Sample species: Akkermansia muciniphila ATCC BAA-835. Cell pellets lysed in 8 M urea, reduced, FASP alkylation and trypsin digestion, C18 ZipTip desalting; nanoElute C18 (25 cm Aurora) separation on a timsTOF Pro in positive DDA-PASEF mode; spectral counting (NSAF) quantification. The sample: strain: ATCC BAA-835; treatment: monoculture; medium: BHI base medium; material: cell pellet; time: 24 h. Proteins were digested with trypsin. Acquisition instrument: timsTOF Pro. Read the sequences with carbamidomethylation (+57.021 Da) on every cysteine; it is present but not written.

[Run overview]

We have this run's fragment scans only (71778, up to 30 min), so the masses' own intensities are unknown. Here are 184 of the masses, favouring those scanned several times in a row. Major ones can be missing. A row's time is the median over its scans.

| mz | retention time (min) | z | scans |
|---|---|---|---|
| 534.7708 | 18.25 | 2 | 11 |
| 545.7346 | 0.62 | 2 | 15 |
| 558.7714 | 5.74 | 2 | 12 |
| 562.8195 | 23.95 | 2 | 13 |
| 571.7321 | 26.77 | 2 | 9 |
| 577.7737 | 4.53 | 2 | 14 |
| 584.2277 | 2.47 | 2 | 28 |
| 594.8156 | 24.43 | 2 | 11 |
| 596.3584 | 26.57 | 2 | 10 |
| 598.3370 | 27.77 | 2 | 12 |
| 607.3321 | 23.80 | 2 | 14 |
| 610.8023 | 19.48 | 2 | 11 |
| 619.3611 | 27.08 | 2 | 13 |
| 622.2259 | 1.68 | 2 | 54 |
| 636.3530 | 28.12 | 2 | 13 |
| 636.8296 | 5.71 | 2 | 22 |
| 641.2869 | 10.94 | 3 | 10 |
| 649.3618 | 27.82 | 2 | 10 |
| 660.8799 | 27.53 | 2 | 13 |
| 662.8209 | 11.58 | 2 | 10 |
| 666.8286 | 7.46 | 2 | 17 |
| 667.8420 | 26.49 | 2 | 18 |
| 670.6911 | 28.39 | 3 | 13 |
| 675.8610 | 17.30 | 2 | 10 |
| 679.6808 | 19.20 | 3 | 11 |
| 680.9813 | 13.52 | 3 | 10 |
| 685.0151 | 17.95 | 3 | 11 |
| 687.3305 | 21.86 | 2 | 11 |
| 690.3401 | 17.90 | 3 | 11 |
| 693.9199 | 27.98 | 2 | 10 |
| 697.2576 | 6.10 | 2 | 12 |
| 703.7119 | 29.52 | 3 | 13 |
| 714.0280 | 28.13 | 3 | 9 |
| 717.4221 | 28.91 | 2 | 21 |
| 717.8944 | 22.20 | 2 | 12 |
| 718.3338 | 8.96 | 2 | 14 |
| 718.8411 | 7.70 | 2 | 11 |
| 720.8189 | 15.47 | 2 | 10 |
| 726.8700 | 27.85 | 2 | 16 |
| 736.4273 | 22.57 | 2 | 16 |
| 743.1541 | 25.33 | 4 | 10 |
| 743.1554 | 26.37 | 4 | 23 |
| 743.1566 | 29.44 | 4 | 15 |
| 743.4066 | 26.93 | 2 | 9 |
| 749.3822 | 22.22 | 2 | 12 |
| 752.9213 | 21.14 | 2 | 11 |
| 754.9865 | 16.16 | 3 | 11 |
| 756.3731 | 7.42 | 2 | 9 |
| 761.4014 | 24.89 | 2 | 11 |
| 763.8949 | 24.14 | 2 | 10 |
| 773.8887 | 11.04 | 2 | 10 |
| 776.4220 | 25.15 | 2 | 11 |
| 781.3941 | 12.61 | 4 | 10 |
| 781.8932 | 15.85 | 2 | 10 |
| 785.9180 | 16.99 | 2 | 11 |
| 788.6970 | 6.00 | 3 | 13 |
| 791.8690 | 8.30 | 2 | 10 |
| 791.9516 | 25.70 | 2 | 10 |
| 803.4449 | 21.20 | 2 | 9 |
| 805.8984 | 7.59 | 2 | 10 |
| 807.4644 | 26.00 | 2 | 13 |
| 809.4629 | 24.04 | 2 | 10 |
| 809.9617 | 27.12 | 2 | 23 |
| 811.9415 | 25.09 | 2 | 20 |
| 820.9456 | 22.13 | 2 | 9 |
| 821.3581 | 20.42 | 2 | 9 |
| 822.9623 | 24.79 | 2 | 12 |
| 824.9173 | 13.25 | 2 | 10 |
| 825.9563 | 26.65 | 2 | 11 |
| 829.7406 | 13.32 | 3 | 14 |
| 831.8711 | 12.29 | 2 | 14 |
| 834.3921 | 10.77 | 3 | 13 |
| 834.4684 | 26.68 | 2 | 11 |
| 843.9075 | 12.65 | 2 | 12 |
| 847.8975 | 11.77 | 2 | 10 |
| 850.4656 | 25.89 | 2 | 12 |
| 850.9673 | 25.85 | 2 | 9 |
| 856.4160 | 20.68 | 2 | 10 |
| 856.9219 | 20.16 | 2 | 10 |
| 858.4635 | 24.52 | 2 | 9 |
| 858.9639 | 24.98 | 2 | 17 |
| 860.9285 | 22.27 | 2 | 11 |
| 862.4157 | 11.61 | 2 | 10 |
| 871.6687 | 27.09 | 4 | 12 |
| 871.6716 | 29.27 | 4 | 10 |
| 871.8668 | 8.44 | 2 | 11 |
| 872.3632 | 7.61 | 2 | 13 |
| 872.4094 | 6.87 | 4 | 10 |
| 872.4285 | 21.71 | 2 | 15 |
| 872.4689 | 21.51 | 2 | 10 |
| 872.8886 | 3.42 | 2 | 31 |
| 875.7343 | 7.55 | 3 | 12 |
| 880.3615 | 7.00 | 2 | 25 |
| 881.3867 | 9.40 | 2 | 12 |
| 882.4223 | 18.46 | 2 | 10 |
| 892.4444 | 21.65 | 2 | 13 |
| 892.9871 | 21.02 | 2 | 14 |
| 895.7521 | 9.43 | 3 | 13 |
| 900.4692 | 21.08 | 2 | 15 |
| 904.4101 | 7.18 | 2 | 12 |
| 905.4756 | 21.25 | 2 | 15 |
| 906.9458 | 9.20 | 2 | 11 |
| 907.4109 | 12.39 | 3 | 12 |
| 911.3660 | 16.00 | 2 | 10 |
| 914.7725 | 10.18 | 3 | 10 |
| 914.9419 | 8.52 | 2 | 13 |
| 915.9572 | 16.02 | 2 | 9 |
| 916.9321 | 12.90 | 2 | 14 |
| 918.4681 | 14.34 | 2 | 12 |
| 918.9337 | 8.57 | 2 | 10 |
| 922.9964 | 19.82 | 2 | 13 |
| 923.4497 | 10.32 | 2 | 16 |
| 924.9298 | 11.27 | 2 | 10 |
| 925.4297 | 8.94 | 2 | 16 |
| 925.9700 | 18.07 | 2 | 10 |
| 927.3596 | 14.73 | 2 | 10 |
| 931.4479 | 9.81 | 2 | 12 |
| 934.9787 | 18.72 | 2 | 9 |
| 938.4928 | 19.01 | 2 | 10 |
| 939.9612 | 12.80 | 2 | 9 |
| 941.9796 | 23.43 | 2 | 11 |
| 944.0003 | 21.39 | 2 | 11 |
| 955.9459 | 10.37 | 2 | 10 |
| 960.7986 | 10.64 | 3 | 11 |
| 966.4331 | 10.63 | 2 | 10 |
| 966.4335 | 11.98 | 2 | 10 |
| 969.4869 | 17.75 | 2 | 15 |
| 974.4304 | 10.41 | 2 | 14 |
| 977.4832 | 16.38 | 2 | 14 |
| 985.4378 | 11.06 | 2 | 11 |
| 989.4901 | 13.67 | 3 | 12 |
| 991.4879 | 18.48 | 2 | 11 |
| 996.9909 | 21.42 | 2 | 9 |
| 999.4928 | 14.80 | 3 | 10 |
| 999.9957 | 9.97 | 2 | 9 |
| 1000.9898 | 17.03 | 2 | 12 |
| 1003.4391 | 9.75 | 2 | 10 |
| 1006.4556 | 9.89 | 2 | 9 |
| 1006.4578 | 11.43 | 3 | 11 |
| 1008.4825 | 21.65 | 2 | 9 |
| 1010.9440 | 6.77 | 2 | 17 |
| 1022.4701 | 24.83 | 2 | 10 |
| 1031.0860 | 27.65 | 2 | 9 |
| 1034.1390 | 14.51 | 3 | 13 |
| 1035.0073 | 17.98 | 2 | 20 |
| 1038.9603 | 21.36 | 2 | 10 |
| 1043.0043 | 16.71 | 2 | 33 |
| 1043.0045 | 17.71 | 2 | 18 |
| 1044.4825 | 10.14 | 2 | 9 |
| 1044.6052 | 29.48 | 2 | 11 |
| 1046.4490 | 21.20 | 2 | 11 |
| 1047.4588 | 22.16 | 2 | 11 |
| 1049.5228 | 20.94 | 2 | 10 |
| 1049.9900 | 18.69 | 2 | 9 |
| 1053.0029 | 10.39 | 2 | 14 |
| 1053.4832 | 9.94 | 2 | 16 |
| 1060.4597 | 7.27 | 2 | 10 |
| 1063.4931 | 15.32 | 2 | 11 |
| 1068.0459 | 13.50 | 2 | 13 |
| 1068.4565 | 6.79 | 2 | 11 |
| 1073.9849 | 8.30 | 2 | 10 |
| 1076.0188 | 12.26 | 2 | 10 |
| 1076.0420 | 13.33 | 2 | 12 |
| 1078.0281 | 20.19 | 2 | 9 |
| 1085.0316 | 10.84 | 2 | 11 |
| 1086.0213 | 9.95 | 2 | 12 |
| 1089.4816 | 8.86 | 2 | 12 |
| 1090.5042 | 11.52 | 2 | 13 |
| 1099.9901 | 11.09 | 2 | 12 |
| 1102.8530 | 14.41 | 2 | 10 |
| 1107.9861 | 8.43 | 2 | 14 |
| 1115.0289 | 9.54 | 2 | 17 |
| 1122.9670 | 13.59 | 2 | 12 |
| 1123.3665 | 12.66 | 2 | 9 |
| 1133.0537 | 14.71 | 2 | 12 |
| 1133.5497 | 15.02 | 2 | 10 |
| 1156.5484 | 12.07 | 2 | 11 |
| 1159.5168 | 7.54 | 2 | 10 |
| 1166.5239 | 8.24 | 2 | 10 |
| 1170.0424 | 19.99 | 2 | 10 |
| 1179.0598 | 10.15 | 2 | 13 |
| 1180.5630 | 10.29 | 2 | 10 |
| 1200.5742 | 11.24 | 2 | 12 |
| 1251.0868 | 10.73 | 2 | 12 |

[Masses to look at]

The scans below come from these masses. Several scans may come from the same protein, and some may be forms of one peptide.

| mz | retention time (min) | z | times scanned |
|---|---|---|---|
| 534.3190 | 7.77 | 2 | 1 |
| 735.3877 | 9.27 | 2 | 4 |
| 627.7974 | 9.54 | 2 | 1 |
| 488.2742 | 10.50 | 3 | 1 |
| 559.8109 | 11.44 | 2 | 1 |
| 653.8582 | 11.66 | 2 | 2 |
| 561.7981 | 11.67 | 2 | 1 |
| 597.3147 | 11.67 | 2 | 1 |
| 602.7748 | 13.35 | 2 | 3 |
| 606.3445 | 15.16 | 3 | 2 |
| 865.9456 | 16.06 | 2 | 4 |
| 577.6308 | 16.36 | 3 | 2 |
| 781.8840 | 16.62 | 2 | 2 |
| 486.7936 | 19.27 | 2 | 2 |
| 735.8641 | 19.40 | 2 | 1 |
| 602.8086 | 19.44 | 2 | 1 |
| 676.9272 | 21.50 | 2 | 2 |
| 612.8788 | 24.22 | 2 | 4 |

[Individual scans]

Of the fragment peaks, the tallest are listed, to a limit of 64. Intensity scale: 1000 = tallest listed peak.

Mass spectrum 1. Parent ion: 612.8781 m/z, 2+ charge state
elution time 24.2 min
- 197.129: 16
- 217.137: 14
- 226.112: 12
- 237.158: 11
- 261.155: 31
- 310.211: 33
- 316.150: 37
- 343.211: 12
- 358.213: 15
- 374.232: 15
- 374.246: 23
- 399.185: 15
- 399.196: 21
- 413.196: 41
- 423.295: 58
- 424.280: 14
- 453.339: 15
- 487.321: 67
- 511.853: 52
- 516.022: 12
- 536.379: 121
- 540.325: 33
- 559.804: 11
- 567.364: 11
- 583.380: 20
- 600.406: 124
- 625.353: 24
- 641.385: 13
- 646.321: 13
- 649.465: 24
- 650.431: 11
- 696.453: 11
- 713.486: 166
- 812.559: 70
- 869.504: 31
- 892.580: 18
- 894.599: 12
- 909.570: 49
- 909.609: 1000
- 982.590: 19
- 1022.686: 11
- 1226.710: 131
Peak labels:
y8: 909.609
y6: 713.486
y5: 600.406
int PVILL: 536.379
y7: 812.559
y4: 487.321
int IPVI: 423.295
y9^2+: 511.853
b4: 413.196
b3: 316.150
int IPV: 310.211
y2: 261.155
int PVILLL: 649.465
b6: 625.353
y5-17: 583.380
y8-17: 892.580
int PV: 197.129
int ILLL: 453.339
y9: 1022.686
y6-17: 696.453
First choice: SDIPVILLLNK (confidence 99%)

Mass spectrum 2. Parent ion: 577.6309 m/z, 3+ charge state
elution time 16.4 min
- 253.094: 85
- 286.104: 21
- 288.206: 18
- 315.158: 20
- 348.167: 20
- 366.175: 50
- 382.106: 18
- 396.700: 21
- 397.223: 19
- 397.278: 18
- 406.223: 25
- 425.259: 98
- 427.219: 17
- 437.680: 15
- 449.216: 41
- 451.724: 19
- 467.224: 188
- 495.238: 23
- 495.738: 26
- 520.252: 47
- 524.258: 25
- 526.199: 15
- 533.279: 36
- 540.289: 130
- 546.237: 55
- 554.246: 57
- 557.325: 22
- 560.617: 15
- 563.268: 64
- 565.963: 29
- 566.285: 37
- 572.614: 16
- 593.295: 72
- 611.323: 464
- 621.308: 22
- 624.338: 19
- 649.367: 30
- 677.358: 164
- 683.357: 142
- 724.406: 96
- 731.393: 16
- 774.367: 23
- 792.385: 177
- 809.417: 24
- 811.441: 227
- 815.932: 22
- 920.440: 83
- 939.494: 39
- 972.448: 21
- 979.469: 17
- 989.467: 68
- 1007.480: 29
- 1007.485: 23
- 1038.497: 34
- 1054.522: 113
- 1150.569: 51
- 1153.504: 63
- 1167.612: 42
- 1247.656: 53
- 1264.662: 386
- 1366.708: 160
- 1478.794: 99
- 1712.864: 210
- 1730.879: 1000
Peak labels:
precursor: 1730.879
y5: 611.323
y11: 1264.662
y7: 811.441
b4: 467.224
b7: 792.385
b6: 677.358
y12^2+: 683.357
y4: 540.289
y9: 1054.522
y13: 1478.794
y3: 425.259
y6: 724.406
b2: 253.094
b8: 920.440
b9-18: 989.467
y10-17: 1150.569
b3: 366.175
y10: 1167.612
b4-18: 449.216
y8: 939.494
a6: 649.367
b9: 1007.480
b9-18^2+ M+1: 495.738
y7^2+: 406.223
b7-18: 774.367
b9-18^2+: 495.238
b7^2+: 396.700
b3-18: 348.167
y7-18^2+: 397.223
b8-18^2+: 451.724
y2: 288.206
int TPID: 427.219
y13-17^2+: 731.393
First choice: DHLTPIDQSIADHLR (confidence 99%)

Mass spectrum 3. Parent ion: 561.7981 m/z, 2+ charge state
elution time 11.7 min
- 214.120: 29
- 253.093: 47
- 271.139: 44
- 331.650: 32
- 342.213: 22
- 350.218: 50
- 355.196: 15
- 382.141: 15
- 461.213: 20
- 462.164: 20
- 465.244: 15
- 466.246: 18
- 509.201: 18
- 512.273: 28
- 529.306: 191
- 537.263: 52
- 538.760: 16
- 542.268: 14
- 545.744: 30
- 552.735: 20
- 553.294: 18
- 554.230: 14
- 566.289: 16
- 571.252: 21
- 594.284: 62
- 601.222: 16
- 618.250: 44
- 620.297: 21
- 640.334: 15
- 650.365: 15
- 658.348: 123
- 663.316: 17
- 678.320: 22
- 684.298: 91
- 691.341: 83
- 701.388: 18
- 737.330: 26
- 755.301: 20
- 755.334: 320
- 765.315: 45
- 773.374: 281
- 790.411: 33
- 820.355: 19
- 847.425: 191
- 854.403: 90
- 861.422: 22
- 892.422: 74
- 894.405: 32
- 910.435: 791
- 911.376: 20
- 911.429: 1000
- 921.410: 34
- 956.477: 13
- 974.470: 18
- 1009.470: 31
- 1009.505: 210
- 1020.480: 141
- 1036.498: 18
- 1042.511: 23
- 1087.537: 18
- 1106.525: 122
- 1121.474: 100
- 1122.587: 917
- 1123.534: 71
Peak labels:
precursor: 1122.587
y8: 910.435
y7: 773.374
y9: 1009.505
b8: 847.425
y5: 529.306
y6: 658.348
b6: 691.341
y8-18: 892.422
b5: 594.284
b3: 350.218
y5-17: 512.273
a5: 566.289
int PGVT: 355.196
b4: 465.244
y6-18: 640.334
First choice: IVHDEPGVTR (confidence 99%)

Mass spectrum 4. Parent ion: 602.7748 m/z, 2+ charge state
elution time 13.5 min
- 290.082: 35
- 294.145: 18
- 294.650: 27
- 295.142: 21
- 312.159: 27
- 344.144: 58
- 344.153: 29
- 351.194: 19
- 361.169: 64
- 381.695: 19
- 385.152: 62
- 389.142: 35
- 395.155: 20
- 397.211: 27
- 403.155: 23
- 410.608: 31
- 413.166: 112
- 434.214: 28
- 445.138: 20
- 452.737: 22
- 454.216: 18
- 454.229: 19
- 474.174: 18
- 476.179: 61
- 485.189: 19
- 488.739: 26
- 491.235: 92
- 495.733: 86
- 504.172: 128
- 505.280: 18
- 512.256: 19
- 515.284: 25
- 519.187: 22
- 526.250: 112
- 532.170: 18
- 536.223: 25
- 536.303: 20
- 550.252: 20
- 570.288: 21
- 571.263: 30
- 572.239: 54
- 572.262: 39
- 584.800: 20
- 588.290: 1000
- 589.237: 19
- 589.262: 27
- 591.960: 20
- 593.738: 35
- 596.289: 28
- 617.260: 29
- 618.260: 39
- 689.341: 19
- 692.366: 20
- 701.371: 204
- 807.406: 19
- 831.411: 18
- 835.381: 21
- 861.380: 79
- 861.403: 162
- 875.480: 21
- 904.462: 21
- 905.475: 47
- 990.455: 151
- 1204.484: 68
Peak labels:
y6: 588.290
y7: 701.371
y8: 861.403
y9: 990.455
b4: 504.172
y5: 491.235
y9^2+: 495.733
a4: 476.179
b3: 344.144
int EC: 290.082
y6-17: 571.263
b5: 617.260
y4: 434.214
y6^2+: 294.650
a5: 589.262
y7^2+: 351.194
First choice: DVECLPGGMAR (confidence 99%)

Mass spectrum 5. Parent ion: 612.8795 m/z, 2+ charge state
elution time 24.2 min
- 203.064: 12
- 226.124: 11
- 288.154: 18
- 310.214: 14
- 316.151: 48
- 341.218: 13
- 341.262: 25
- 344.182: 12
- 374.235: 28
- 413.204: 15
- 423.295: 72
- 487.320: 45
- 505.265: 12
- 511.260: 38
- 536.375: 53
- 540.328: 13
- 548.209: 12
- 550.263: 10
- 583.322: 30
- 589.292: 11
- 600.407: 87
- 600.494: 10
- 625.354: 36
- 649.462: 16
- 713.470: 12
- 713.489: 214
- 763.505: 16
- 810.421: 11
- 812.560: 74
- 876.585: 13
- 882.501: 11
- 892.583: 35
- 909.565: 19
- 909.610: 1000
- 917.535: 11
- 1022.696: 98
Same precursor as scan 1 and at about the same time. Shared peaks include scan 1's b4, b6, y4, y5, y6, y7, y8 and y9.
Peak labels:
y8: 909.610
y6: 713.489
y9: 1022.696
y5: 600.407
y7: 812.560
int IPVI: 423.295
int PVILL: 536.375
b3: 316.151
y4: 487.320
b6: 625.354
y8-17: 892.583
y3: 374.235
a3: 288.154
int PVILLL: 649.462
b4: 413.204
int IPV: 310.214
int LLN: 341.218
b2: 203.064
First choice: SDIPVILLLNK (confidence 99%)

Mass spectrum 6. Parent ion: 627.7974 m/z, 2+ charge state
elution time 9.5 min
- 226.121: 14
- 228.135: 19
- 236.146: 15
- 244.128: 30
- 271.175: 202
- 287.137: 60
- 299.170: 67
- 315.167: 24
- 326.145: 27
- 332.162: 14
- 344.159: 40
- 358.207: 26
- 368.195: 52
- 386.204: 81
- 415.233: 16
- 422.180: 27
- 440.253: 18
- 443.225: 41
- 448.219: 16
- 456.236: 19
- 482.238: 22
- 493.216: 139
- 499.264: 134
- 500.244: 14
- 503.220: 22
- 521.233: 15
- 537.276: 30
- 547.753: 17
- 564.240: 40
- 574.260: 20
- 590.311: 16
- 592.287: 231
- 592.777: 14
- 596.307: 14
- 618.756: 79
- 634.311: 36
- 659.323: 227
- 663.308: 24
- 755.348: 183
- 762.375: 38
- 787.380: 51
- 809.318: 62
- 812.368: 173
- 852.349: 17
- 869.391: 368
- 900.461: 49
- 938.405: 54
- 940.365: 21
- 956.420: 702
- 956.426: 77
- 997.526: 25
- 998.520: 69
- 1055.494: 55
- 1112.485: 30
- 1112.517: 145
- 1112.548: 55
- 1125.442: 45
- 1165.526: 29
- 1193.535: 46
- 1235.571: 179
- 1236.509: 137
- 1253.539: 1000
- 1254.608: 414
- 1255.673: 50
Peak labels:
y8: 869.391
y5: 592.287
a4: 271.175
y6: 755.348
y7: 812.368
y11: 1112.517
y4: 493.216
b5: 386.204
y9: 956.426
b4: 299.170
y10: 1055.494
y9-18: 938.405
b5-18: 368.195
b6: 443.225
b9: 762.375
int GVS: 244.128
y12-18: 1165.526
y3: 422.180
a5: 358.207
int AGVS: 315.167
b8: 663.308
b7-18: 482.238
int AGV: 228.135
y11-18^2+: 547.753
b7: 500.244
First choice: AAGVSGGYVACSR (confidence 99%)

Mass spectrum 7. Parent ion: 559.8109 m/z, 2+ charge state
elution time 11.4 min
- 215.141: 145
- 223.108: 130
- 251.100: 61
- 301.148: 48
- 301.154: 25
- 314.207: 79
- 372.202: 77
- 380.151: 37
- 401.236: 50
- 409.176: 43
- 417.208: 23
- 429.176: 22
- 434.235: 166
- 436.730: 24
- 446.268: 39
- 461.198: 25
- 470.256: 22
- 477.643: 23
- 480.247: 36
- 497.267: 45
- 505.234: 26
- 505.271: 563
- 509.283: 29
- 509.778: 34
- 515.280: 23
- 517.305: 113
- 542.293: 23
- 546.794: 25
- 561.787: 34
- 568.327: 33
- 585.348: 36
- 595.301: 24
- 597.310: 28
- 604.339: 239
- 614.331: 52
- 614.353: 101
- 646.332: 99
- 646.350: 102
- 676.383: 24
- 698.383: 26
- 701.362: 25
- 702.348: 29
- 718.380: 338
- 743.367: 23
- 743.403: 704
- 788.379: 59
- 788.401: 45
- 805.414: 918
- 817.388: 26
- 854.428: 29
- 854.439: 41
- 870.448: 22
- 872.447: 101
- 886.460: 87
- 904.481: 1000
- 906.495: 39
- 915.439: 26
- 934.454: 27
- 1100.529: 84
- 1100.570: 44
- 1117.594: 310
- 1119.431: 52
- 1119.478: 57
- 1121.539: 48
Peak labels:
y9: 904.481
y8: 805.414
y5: 505.271
y7: 718.380
y6: 604.339
y4: 434.235
b2: 215.141
b6: 614.353
y9-18: 886.460
b3: 314.207
y8-17: 788.379
b4: 401.236
int VSN: 301.148
b5-18: 497.267
y10^2+: 509.283
y7-17: 701.362
y4-17: 417.208
b5: 515.280
First choice: TIVSNVAGTTR (confidence 99%)

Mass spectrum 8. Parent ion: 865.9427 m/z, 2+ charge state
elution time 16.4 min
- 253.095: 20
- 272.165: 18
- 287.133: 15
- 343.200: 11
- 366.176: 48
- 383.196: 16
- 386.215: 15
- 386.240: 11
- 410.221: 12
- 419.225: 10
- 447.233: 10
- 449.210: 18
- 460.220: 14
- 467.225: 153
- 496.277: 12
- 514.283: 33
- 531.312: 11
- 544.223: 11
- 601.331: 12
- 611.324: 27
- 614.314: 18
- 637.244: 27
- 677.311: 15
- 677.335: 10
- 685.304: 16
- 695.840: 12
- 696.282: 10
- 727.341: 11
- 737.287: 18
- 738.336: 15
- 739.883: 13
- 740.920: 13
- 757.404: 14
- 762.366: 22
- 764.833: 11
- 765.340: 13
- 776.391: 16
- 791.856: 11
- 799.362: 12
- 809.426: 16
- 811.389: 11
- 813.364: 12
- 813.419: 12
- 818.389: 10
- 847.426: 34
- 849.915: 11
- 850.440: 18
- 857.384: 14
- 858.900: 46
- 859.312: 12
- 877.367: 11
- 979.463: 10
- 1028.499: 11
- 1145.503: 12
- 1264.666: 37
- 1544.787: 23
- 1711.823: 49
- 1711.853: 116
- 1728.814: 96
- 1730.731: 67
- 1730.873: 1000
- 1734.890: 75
The same neutral mass as scan 2, at another charge and at about the same time. Shared peaks include scan 2's b2, b3, b4, y5 and y11.
Peak labels:
precursor: 1730.873
b4: 467.225
b3: 366.176
y11: 1264.666
y5: 611.324
b2: 253.095
b4-18: 449.210
First choice: DHLTPIDQSIADHLR (confidence 90%)

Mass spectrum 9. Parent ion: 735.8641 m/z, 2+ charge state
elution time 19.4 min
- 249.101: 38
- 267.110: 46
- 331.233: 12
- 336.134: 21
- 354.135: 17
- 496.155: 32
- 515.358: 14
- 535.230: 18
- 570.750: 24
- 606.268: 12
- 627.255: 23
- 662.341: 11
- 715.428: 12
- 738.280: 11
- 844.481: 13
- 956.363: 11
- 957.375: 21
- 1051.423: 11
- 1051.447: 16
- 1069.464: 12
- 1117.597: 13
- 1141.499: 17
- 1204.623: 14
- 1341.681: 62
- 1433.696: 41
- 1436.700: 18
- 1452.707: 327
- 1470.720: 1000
Peak labels:
precursor: 1470.720
y12: 1341.681
b2: 267.110
b2-18: 249.101
b4-18: 496.155
b10^2+: 570.750
b5: 627.255
b3-18: 336.134
b9^2+: 535.230
b3: 354.135
b9-18: 1051.447
y11: 1204.623
y5: 515.358
y8: 844.481
y10: 1117.597
y7: 715.428
b11^2+: 606.268
b9: 1069.464
y3: 331.233
b8: 956.363
y12-18^2+: 662.341
b6-18: 738.280
First choice: EHSCLEEALAALK (confidence 99%)

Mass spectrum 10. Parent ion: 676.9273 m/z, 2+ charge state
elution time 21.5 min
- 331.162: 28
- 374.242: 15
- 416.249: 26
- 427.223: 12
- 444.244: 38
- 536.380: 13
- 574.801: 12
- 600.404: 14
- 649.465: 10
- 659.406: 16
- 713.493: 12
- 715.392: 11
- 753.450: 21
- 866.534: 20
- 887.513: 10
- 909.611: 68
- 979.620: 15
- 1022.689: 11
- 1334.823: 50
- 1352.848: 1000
Compared with scan 5, the neutral mass is about 128.10 Da heavier. The peaks in common include that scan's y3, y5, y6, y8 and y9. Moved by the same mass: that scan's b2 to 331.162 (b3 here), b3 to 444.244 (b4 here), b6 to 753.450 (b7 here).
Peak labels:
precursor: 1352.848
y8: 909.611
b4: 444.244
b3: 331.162
a4: 416.249
b7: 753.450
b8: 866.534
b9: 979.620
y3: 374.242
y5: 600.404
y6: 713.493
b4-17: 427.223
y9: 1022.689
First choice: KSDIPVILLLNK (confidence 99%)

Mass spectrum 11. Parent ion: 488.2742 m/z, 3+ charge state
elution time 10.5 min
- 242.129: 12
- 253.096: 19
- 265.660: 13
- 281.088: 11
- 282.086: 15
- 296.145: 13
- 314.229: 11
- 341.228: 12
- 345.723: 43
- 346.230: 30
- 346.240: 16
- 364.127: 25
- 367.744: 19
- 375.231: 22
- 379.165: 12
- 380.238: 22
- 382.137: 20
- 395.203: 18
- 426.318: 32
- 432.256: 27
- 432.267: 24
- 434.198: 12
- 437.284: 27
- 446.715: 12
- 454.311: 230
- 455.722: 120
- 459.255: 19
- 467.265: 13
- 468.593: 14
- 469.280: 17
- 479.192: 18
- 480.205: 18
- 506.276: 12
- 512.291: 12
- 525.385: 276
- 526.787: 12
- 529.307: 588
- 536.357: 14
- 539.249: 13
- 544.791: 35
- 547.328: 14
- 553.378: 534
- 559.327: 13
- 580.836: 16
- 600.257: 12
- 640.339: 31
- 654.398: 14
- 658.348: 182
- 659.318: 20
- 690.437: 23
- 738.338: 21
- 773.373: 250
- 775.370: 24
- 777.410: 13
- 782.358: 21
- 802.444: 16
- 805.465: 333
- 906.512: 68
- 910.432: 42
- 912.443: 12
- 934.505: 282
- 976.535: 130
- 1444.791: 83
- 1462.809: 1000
Compared with scan 3, the neutral mass is about 340.22 Da heavier. The peaks in common include scan 3's y5, y6, y7 and y8. Shifted by that mass: scan 3's b3 to 690.437 (b6 here), b4 to 805.465 (b7 here), b5 to 934.505 (b8 here).
Peak labels:
precursor: 1462.809
y5: 529.307
b5: 553.378
b7: 805.465
b8: 934.505
a5: 525.385
y7: 773.373
b4: 454.311
y6: 658.348
y8^2+: 455.722
a8: 906.512
b6^2+: 345.723
y8: 910.432
b10^2+: 544.791
a4: 426.318
y6-18: 640.339
y4: 432.256
b4-17: 437.284
b6: 690.437
y3: 375.231
b5-17: 536.357
b3: 341.228
y8-18^2+: 446.715
First choice: RIAIVHDEPGVTR (confidence 99%)

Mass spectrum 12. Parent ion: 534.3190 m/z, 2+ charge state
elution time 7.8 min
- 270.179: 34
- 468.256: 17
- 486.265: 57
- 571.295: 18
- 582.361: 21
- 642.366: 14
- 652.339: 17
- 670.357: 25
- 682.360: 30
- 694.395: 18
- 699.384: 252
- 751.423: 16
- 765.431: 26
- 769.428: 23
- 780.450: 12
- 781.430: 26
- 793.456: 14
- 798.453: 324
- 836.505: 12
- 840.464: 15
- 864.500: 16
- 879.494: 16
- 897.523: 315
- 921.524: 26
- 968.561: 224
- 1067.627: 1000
Peak labels:
precursor: 1067.627
y8: 798.453
y9: 897.523
y7: 699.384
y10: 968.561
y5: 486.265
b3: 270.179
y7-17: 682.360
b10: 921.524
y8-17: 781.430
b6: 582.361
b9: 864.500
b8: 793.456
y6: 642.366
a9: 836.505
First choice: VAVVGRPNAGK (confidence 99%)

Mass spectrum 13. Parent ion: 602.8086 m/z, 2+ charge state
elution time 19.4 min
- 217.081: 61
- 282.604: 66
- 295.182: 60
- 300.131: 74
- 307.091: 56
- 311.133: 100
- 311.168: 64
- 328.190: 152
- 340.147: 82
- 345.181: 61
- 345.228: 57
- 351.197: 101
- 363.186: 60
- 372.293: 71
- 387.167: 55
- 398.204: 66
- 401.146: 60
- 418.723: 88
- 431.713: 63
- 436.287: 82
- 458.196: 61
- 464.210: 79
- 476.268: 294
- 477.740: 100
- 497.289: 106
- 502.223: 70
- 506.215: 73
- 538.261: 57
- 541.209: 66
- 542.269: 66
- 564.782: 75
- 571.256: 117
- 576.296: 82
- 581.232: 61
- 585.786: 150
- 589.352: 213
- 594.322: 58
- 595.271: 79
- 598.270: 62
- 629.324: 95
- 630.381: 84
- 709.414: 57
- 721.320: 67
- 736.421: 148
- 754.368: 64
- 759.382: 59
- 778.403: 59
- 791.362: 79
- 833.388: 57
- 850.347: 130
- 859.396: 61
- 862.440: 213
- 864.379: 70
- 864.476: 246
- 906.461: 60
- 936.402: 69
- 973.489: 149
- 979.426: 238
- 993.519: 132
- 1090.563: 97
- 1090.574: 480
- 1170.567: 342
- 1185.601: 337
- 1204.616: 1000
Peak labels:
precursor: 1204.616
y9: 1090.574
y4: 476.268
y7: 864.476
y5: 589.352
y6: 736.421
y8: 993.519
y5^2+: 295.182
First choice: NPEQFLSELK (confidence 90%)

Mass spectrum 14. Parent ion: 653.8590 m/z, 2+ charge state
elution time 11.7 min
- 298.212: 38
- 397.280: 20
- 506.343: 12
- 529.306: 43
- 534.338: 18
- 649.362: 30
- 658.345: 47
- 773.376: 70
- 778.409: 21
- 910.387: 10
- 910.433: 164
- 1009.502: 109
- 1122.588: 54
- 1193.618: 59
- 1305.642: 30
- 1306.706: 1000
Against scan 11, this peptide measures about 156.10 Da lighter. The peaks in common include that scan's y5, y6, y7 and y8. Moved by the same mass: scan 11's b4 to 298.212 (b3 here), b5 to 397.280 (b4 here), b6 to 534.338 (b5 here), b7 to 649.362 (b6 here), b8 to 778.409 (b7 here).
Peak labels:
precursor: 1306.706
y8: 910.433
y9: 1009.502
y7: 773.376
y11: 1193.618
y10: 1122.588
y6: 658.345
y5: 529.306
b3: 298.212
b6: 649.362
b7: 778.409
b4: 397.280
b5: 534.338
a5: 506.343
First choice: IAIVHDEPGVTR (confidence 99%)

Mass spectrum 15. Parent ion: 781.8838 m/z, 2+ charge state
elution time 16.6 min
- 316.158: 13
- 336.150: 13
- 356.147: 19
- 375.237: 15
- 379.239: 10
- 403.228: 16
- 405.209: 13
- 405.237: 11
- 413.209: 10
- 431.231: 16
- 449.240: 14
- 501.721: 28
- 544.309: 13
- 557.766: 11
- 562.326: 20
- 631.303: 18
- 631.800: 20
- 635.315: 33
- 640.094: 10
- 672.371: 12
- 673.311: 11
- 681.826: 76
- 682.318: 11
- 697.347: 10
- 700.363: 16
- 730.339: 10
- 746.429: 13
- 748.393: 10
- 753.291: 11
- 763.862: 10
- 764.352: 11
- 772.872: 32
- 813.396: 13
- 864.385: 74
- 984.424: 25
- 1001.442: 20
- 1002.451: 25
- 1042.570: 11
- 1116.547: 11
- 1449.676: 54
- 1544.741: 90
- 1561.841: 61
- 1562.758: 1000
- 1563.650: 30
Peak labels:
precursor: 1562.758
y11^2+: 681.826
y7: 864.385
y12: 1449.676
y5: 635.315
precursor-18^2+: 772.872
y8-17: 984.424
b5: 562.326
y10^2+ M+1: 631.800
y8: 1001.442
y10^2+: 631.303
b4-18: 431.231
y3: 375.237
b4: 449.240
b5-18: 544.309
y11-17^2+: 673.311
y9^2+: 557.766
First choice: LSTFLHNDMESLR (confidence 99%)

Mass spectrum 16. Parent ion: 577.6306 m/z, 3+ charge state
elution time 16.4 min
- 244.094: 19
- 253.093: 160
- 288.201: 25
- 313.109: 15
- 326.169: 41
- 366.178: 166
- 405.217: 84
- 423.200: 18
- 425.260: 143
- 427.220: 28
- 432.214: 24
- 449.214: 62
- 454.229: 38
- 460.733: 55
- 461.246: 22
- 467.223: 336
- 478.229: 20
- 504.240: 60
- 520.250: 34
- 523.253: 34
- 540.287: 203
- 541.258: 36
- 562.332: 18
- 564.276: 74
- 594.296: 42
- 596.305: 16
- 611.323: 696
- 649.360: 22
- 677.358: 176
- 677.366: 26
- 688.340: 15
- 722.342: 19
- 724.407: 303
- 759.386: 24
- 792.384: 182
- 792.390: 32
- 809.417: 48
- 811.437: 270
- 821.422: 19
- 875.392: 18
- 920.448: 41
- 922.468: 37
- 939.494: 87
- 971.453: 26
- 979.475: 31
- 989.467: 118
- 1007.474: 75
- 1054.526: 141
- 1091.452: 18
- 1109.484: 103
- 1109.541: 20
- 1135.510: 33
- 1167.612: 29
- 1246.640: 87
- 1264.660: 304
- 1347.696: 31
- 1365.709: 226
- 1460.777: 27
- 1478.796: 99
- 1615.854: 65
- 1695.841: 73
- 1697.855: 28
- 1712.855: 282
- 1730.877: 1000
Same neutral mass as scan 8, in a different charge state and at about the same time. Recurring here: scan 8's b2, b3, b4, y5 and y11.
Peak labels:
precursor: 1730.877
y5: 611.323
b4: 467.223
y11: 1264.660
y6: 724.407
y7: 811.437
y12: 1365.709
y4: 540.287
b6: 677.358
b3: 366.178
b2: 253.093
y3: 425.260
y9: 1054.526
b9-18: 989.467
y13: 1478.796
y8: 939.494
y11-18: 1246.640
b9: 1007.474
b5: 564.276
y14: 1615.854
b4-18: 449.214
b9^2+: 504.240
b8^2+: 460.733
y5-17: 594.296
b8: 920.448
int PID: 326.169
int PIDQ: 454.229
y8-17: 922.468
int PIDQS: 541.258
y4-17: 523.253
b7: 792.390
a9: 979.475
y12-18: 1347.696
y10: 1167.612
int TPID: 427.220
y13-18: 1460.777
y2: 288.201
a6: 649.360
y8-18^2+: 461.246
b13^2+: 722.342
int DQ: 244.094
b11^2+: 596.305
First choice: DHLTPIDQSIADHLR (confidence 99%)

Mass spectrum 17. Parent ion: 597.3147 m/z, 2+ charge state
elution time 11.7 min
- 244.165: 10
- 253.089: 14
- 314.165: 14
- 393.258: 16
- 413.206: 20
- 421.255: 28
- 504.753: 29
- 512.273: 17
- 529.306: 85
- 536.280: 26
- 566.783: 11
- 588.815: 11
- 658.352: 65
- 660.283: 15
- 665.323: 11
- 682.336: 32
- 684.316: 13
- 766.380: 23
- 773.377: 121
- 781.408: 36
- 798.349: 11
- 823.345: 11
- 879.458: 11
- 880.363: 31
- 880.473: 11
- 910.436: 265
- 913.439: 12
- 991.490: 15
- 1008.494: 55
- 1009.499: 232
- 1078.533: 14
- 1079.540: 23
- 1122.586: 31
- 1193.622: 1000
Relative to scan 3, the neutral mass is about 71.03 Da heavier. Shared peaks include scan 3's y5, y6, y7, y8 and y9. Moved by the same mass: that scan's b3 to 421.255 (b4 here), b4 to 536.280 (b5 here), b5 to 665.323 (b6 here).
Peak labels:
precursor: 1193.622
y8: 910.436
y9: 1009.499
y7: 773.377
y5: 529.306
y6: 658.352
y10: 1122.586
b4: 421.255
b5: 536.280
a4: 393.258
y9-18: 991.490
b6: 665.323
First choice: AIVHDEPGVTR (confidence 99%)

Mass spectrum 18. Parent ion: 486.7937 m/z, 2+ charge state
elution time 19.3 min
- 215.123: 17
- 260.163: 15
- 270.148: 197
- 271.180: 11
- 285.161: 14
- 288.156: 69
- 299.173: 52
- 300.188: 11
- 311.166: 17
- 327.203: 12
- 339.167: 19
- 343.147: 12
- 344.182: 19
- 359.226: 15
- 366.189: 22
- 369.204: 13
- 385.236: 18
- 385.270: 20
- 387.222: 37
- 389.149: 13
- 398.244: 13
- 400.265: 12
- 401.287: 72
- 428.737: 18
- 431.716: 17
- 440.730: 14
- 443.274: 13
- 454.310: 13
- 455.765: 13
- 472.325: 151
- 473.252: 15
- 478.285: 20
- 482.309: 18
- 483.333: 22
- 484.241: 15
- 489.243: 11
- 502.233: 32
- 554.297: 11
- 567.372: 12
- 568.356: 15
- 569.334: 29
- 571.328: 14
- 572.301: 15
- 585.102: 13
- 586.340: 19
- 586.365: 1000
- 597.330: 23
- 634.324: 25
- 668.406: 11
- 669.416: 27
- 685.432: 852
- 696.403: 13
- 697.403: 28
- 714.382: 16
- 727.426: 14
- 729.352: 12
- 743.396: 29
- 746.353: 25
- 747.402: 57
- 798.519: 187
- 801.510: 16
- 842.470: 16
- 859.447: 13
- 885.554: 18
Peak labels:
y5: 586.365
y6: 685.432
b3-18: 270.148
y7: 798.519
y4: 472.325
y3: 401.287
b3: 288.156
int NAI: 299.173
b4: 387.222
y5-17: 569.334
precursor-17^2+: 478.285
y8: 885.554
a4: 359.226
b5-17: 484.241
b6: 572.301
a3: 260.163
y4-18: 454.310
y8^2+: 443.274
int LVN: 327.203
y2-17: 271.180
b6-18: 554.297
y6-17: 668.406
First choice: SSLVNAILR (confidence 99%)

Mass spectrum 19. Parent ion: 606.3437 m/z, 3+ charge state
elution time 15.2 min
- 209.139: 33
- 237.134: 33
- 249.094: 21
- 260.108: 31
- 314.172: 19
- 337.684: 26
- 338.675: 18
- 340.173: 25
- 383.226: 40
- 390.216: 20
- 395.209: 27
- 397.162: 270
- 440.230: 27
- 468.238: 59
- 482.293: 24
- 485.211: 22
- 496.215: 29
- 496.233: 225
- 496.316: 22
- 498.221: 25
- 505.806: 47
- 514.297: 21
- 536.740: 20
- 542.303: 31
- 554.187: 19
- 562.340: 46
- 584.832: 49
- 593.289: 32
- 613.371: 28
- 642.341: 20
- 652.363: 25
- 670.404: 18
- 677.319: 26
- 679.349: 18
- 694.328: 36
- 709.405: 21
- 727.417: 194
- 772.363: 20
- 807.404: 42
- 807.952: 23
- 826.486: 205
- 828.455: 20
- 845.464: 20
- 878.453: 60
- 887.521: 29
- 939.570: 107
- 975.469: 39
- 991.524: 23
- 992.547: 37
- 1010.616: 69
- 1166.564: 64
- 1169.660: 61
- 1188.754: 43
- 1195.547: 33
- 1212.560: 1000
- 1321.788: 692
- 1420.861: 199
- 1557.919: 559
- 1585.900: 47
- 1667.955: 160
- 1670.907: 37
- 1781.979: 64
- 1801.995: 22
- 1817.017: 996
Peak labels:
precursor: 1817.017
y13: 1321.788
y15: 1557.919
b3: 397.162
b4: 496.233
y8: 826.486
y14: 1420.861
y7: 727.417
y16-18: 1667.955
y9: 939.570
y10: 1010.616
b8: 878.453
a4: 468.238
y10^2+: 505.806
b7: 807.404
int PTIA: 383.226
b16: 1670.907
b6: 694.328
int HV: 237.134
int HV-28: 209.139
b5: 593.289
b2: 260.108
b7-18^2+: 395.209
b12^2+: 652.363
b9: 991.524
y5: 514.297
y6: 670.404
First choice: MQHVPTIAIVGRPNVGK (confidence 99%)

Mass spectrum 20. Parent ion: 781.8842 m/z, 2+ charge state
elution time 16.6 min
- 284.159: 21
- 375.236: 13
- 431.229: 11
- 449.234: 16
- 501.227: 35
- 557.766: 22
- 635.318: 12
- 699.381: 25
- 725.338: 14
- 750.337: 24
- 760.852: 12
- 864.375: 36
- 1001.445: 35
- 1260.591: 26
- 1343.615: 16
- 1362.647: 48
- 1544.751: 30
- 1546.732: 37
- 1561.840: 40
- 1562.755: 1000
Same precursor as scan 15 and at about the same time. Recurring here: that scan's b4, y3, y5, y7, y8 and y9^2+.
Peak labels:
precursor: 1562.755
y11: 1362.647
y7: 864.375
y8^2+: 501.227
y8: 1001.445
b6: 699.381
y6: 750.337
y9^2+: 557.766
b3-18: 284.159
b4: 449.234
y12^2+: 725.338
y3: 375.236
y5: 635.318
b4-18: 431.229
First choice: LSTFLHNDMESLR (confidence 99%)

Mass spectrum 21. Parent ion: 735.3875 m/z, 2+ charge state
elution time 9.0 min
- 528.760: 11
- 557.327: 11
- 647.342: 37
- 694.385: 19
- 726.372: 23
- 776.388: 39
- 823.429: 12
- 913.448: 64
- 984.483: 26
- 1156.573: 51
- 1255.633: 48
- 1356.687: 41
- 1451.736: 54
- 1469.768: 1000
Peak labels:
precursor: 1469.768
y8: 913.448
y11: 1156.573
y12: 1255.633
y13: 1356.687
y7: 776.388
y6: 647.342
y9: 984.483
b7: 694.385
b8: 823.429
b6: 557.327
First choice: ITVTAAHESGQVTR (confidence 99%)

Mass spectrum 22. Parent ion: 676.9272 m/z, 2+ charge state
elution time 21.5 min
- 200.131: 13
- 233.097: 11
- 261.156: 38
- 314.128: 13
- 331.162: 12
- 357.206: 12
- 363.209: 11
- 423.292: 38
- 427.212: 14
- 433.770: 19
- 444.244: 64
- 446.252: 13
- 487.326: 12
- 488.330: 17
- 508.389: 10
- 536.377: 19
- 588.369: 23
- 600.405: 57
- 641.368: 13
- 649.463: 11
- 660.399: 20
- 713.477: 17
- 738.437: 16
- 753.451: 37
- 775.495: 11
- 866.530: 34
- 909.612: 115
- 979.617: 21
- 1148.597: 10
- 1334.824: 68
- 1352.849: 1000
Same precursor as scan 10 and at about the same time. Recurring here: that scan's b3, b4, b7, b8, b9, y5 and y8.
Peak labels:
precursor: 1352.849
y8: 909.612
b4: 444.244
y5: 600.405
y2: 261.156
b7: 753.451
b8: 866.530
b9: 979.617
int PVILL: 536.377
b8^2+: 433.770
b4-17: 427.212
b3: 331.162
y4: 487.326
int PVILLL: 649.463
First choice: KSDIPVILLLNK (confidence 99%)

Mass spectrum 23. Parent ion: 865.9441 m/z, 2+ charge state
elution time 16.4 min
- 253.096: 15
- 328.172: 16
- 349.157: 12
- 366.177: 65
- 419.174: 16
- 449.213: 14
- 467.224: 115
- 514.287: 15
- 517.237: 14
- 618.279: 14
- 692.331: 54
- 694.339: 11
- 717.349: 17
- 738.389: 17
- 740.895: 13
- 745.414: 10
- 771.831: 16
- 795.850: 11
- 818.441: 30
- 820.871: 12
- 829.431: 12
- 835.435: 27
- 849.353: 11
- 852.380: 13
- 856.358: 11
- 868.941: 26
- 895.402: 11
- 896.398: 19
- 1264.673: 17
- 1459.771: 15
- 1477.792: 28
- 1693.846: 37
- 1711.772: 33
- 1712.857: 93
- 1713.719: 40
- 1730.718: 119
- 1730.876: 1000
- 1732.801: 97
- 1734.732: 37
The same neutral mass as scan 2, in a different charge state and at about the same time. Shared peaks include that scan's b2, b3, b4 and y11.
Peak labels:
precursor: 1730.876
b4: 467.224
b3: 366.177
y11: 1264.673
b2: 253.096
b4-18: 449.213
First choice: DHLTPIDQSIADHLR (confidence 60%)

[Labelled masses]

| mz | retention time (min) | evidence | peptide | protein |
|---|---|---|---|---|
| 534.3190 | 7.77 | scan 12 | VAVVGRPNAGK | der |
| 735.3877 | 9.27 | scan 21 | ITVTAAHESGQVTR | 8-amino-7-oxononanoate synthase (B2UKU4) |
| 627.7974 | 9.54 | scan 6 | AAGVSGGYVACSR | 8-amino-7-oxononanoate synthase (B2UKU4) |
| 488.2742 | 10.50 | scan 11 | RIAIVHDEPGVTR | der |
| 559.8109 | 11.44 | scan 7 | TIVSNVAGTTR | der |
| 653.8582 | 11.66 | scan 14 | IAIVHDEPGVTR | der |
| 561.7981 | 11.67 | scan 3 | IVHDEPGVTR | der |
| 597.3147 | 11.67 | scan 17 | AIVHDEPGVTR | der |
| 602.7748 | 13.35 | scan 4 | DVECLPGGMAR | 8-amino-7-oxononanoate synthase (B2UKU4) |
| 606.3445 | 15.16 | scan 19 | MQHVPTIAIVGRPNVGK | der |
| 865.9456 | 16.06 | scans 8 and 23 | DHLTPIDQSIADHLR | der |
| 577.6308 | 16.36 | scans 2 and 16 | DHLTPIDQSIADHLR | der |
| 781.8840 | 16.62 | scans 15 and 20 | LSTFLHNDMESLR | 8-amino-7-oxononanoate synthase (B2UKU4) |
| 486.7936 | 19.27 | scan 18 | SSLVNAILR | der |
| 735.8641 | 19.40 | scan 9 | EHSCLEEALAALK | 8-amino-7-oxononanoate synthase (B2UKU4) |
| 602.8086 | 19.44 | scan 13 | NPEQFLSELK | 8-amino-7-oxononanoate synthase (B2UKU4) |
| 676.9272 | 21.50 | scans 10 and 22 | KSDIPVILLLNK | der |
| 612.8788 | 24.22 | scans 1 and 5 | SDIPVILLLNK | der |

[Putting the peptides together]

- Scans 1, 2, 3, 5, 7, 8, 10, 11, 12, 14, 16, 17, 18, 19 and 22: 11 peptides of GTPase Der (der, B2UMV5). These scans cover residues 1-17, 28-40, 96-122, 192-211 and 215-225 of its 464 residues. Scan 23 may belong here too.
- Scans 4, 6, 9, 13, 15, 20 and 21: 6 peptides of 8-amino-7-oxononanoate synthase (Amuc_1393, B2UKU4). These scans cover residues 3-12, 22-32, 83-95, 145-157, 241-253 and 362-375 of its 387 residues.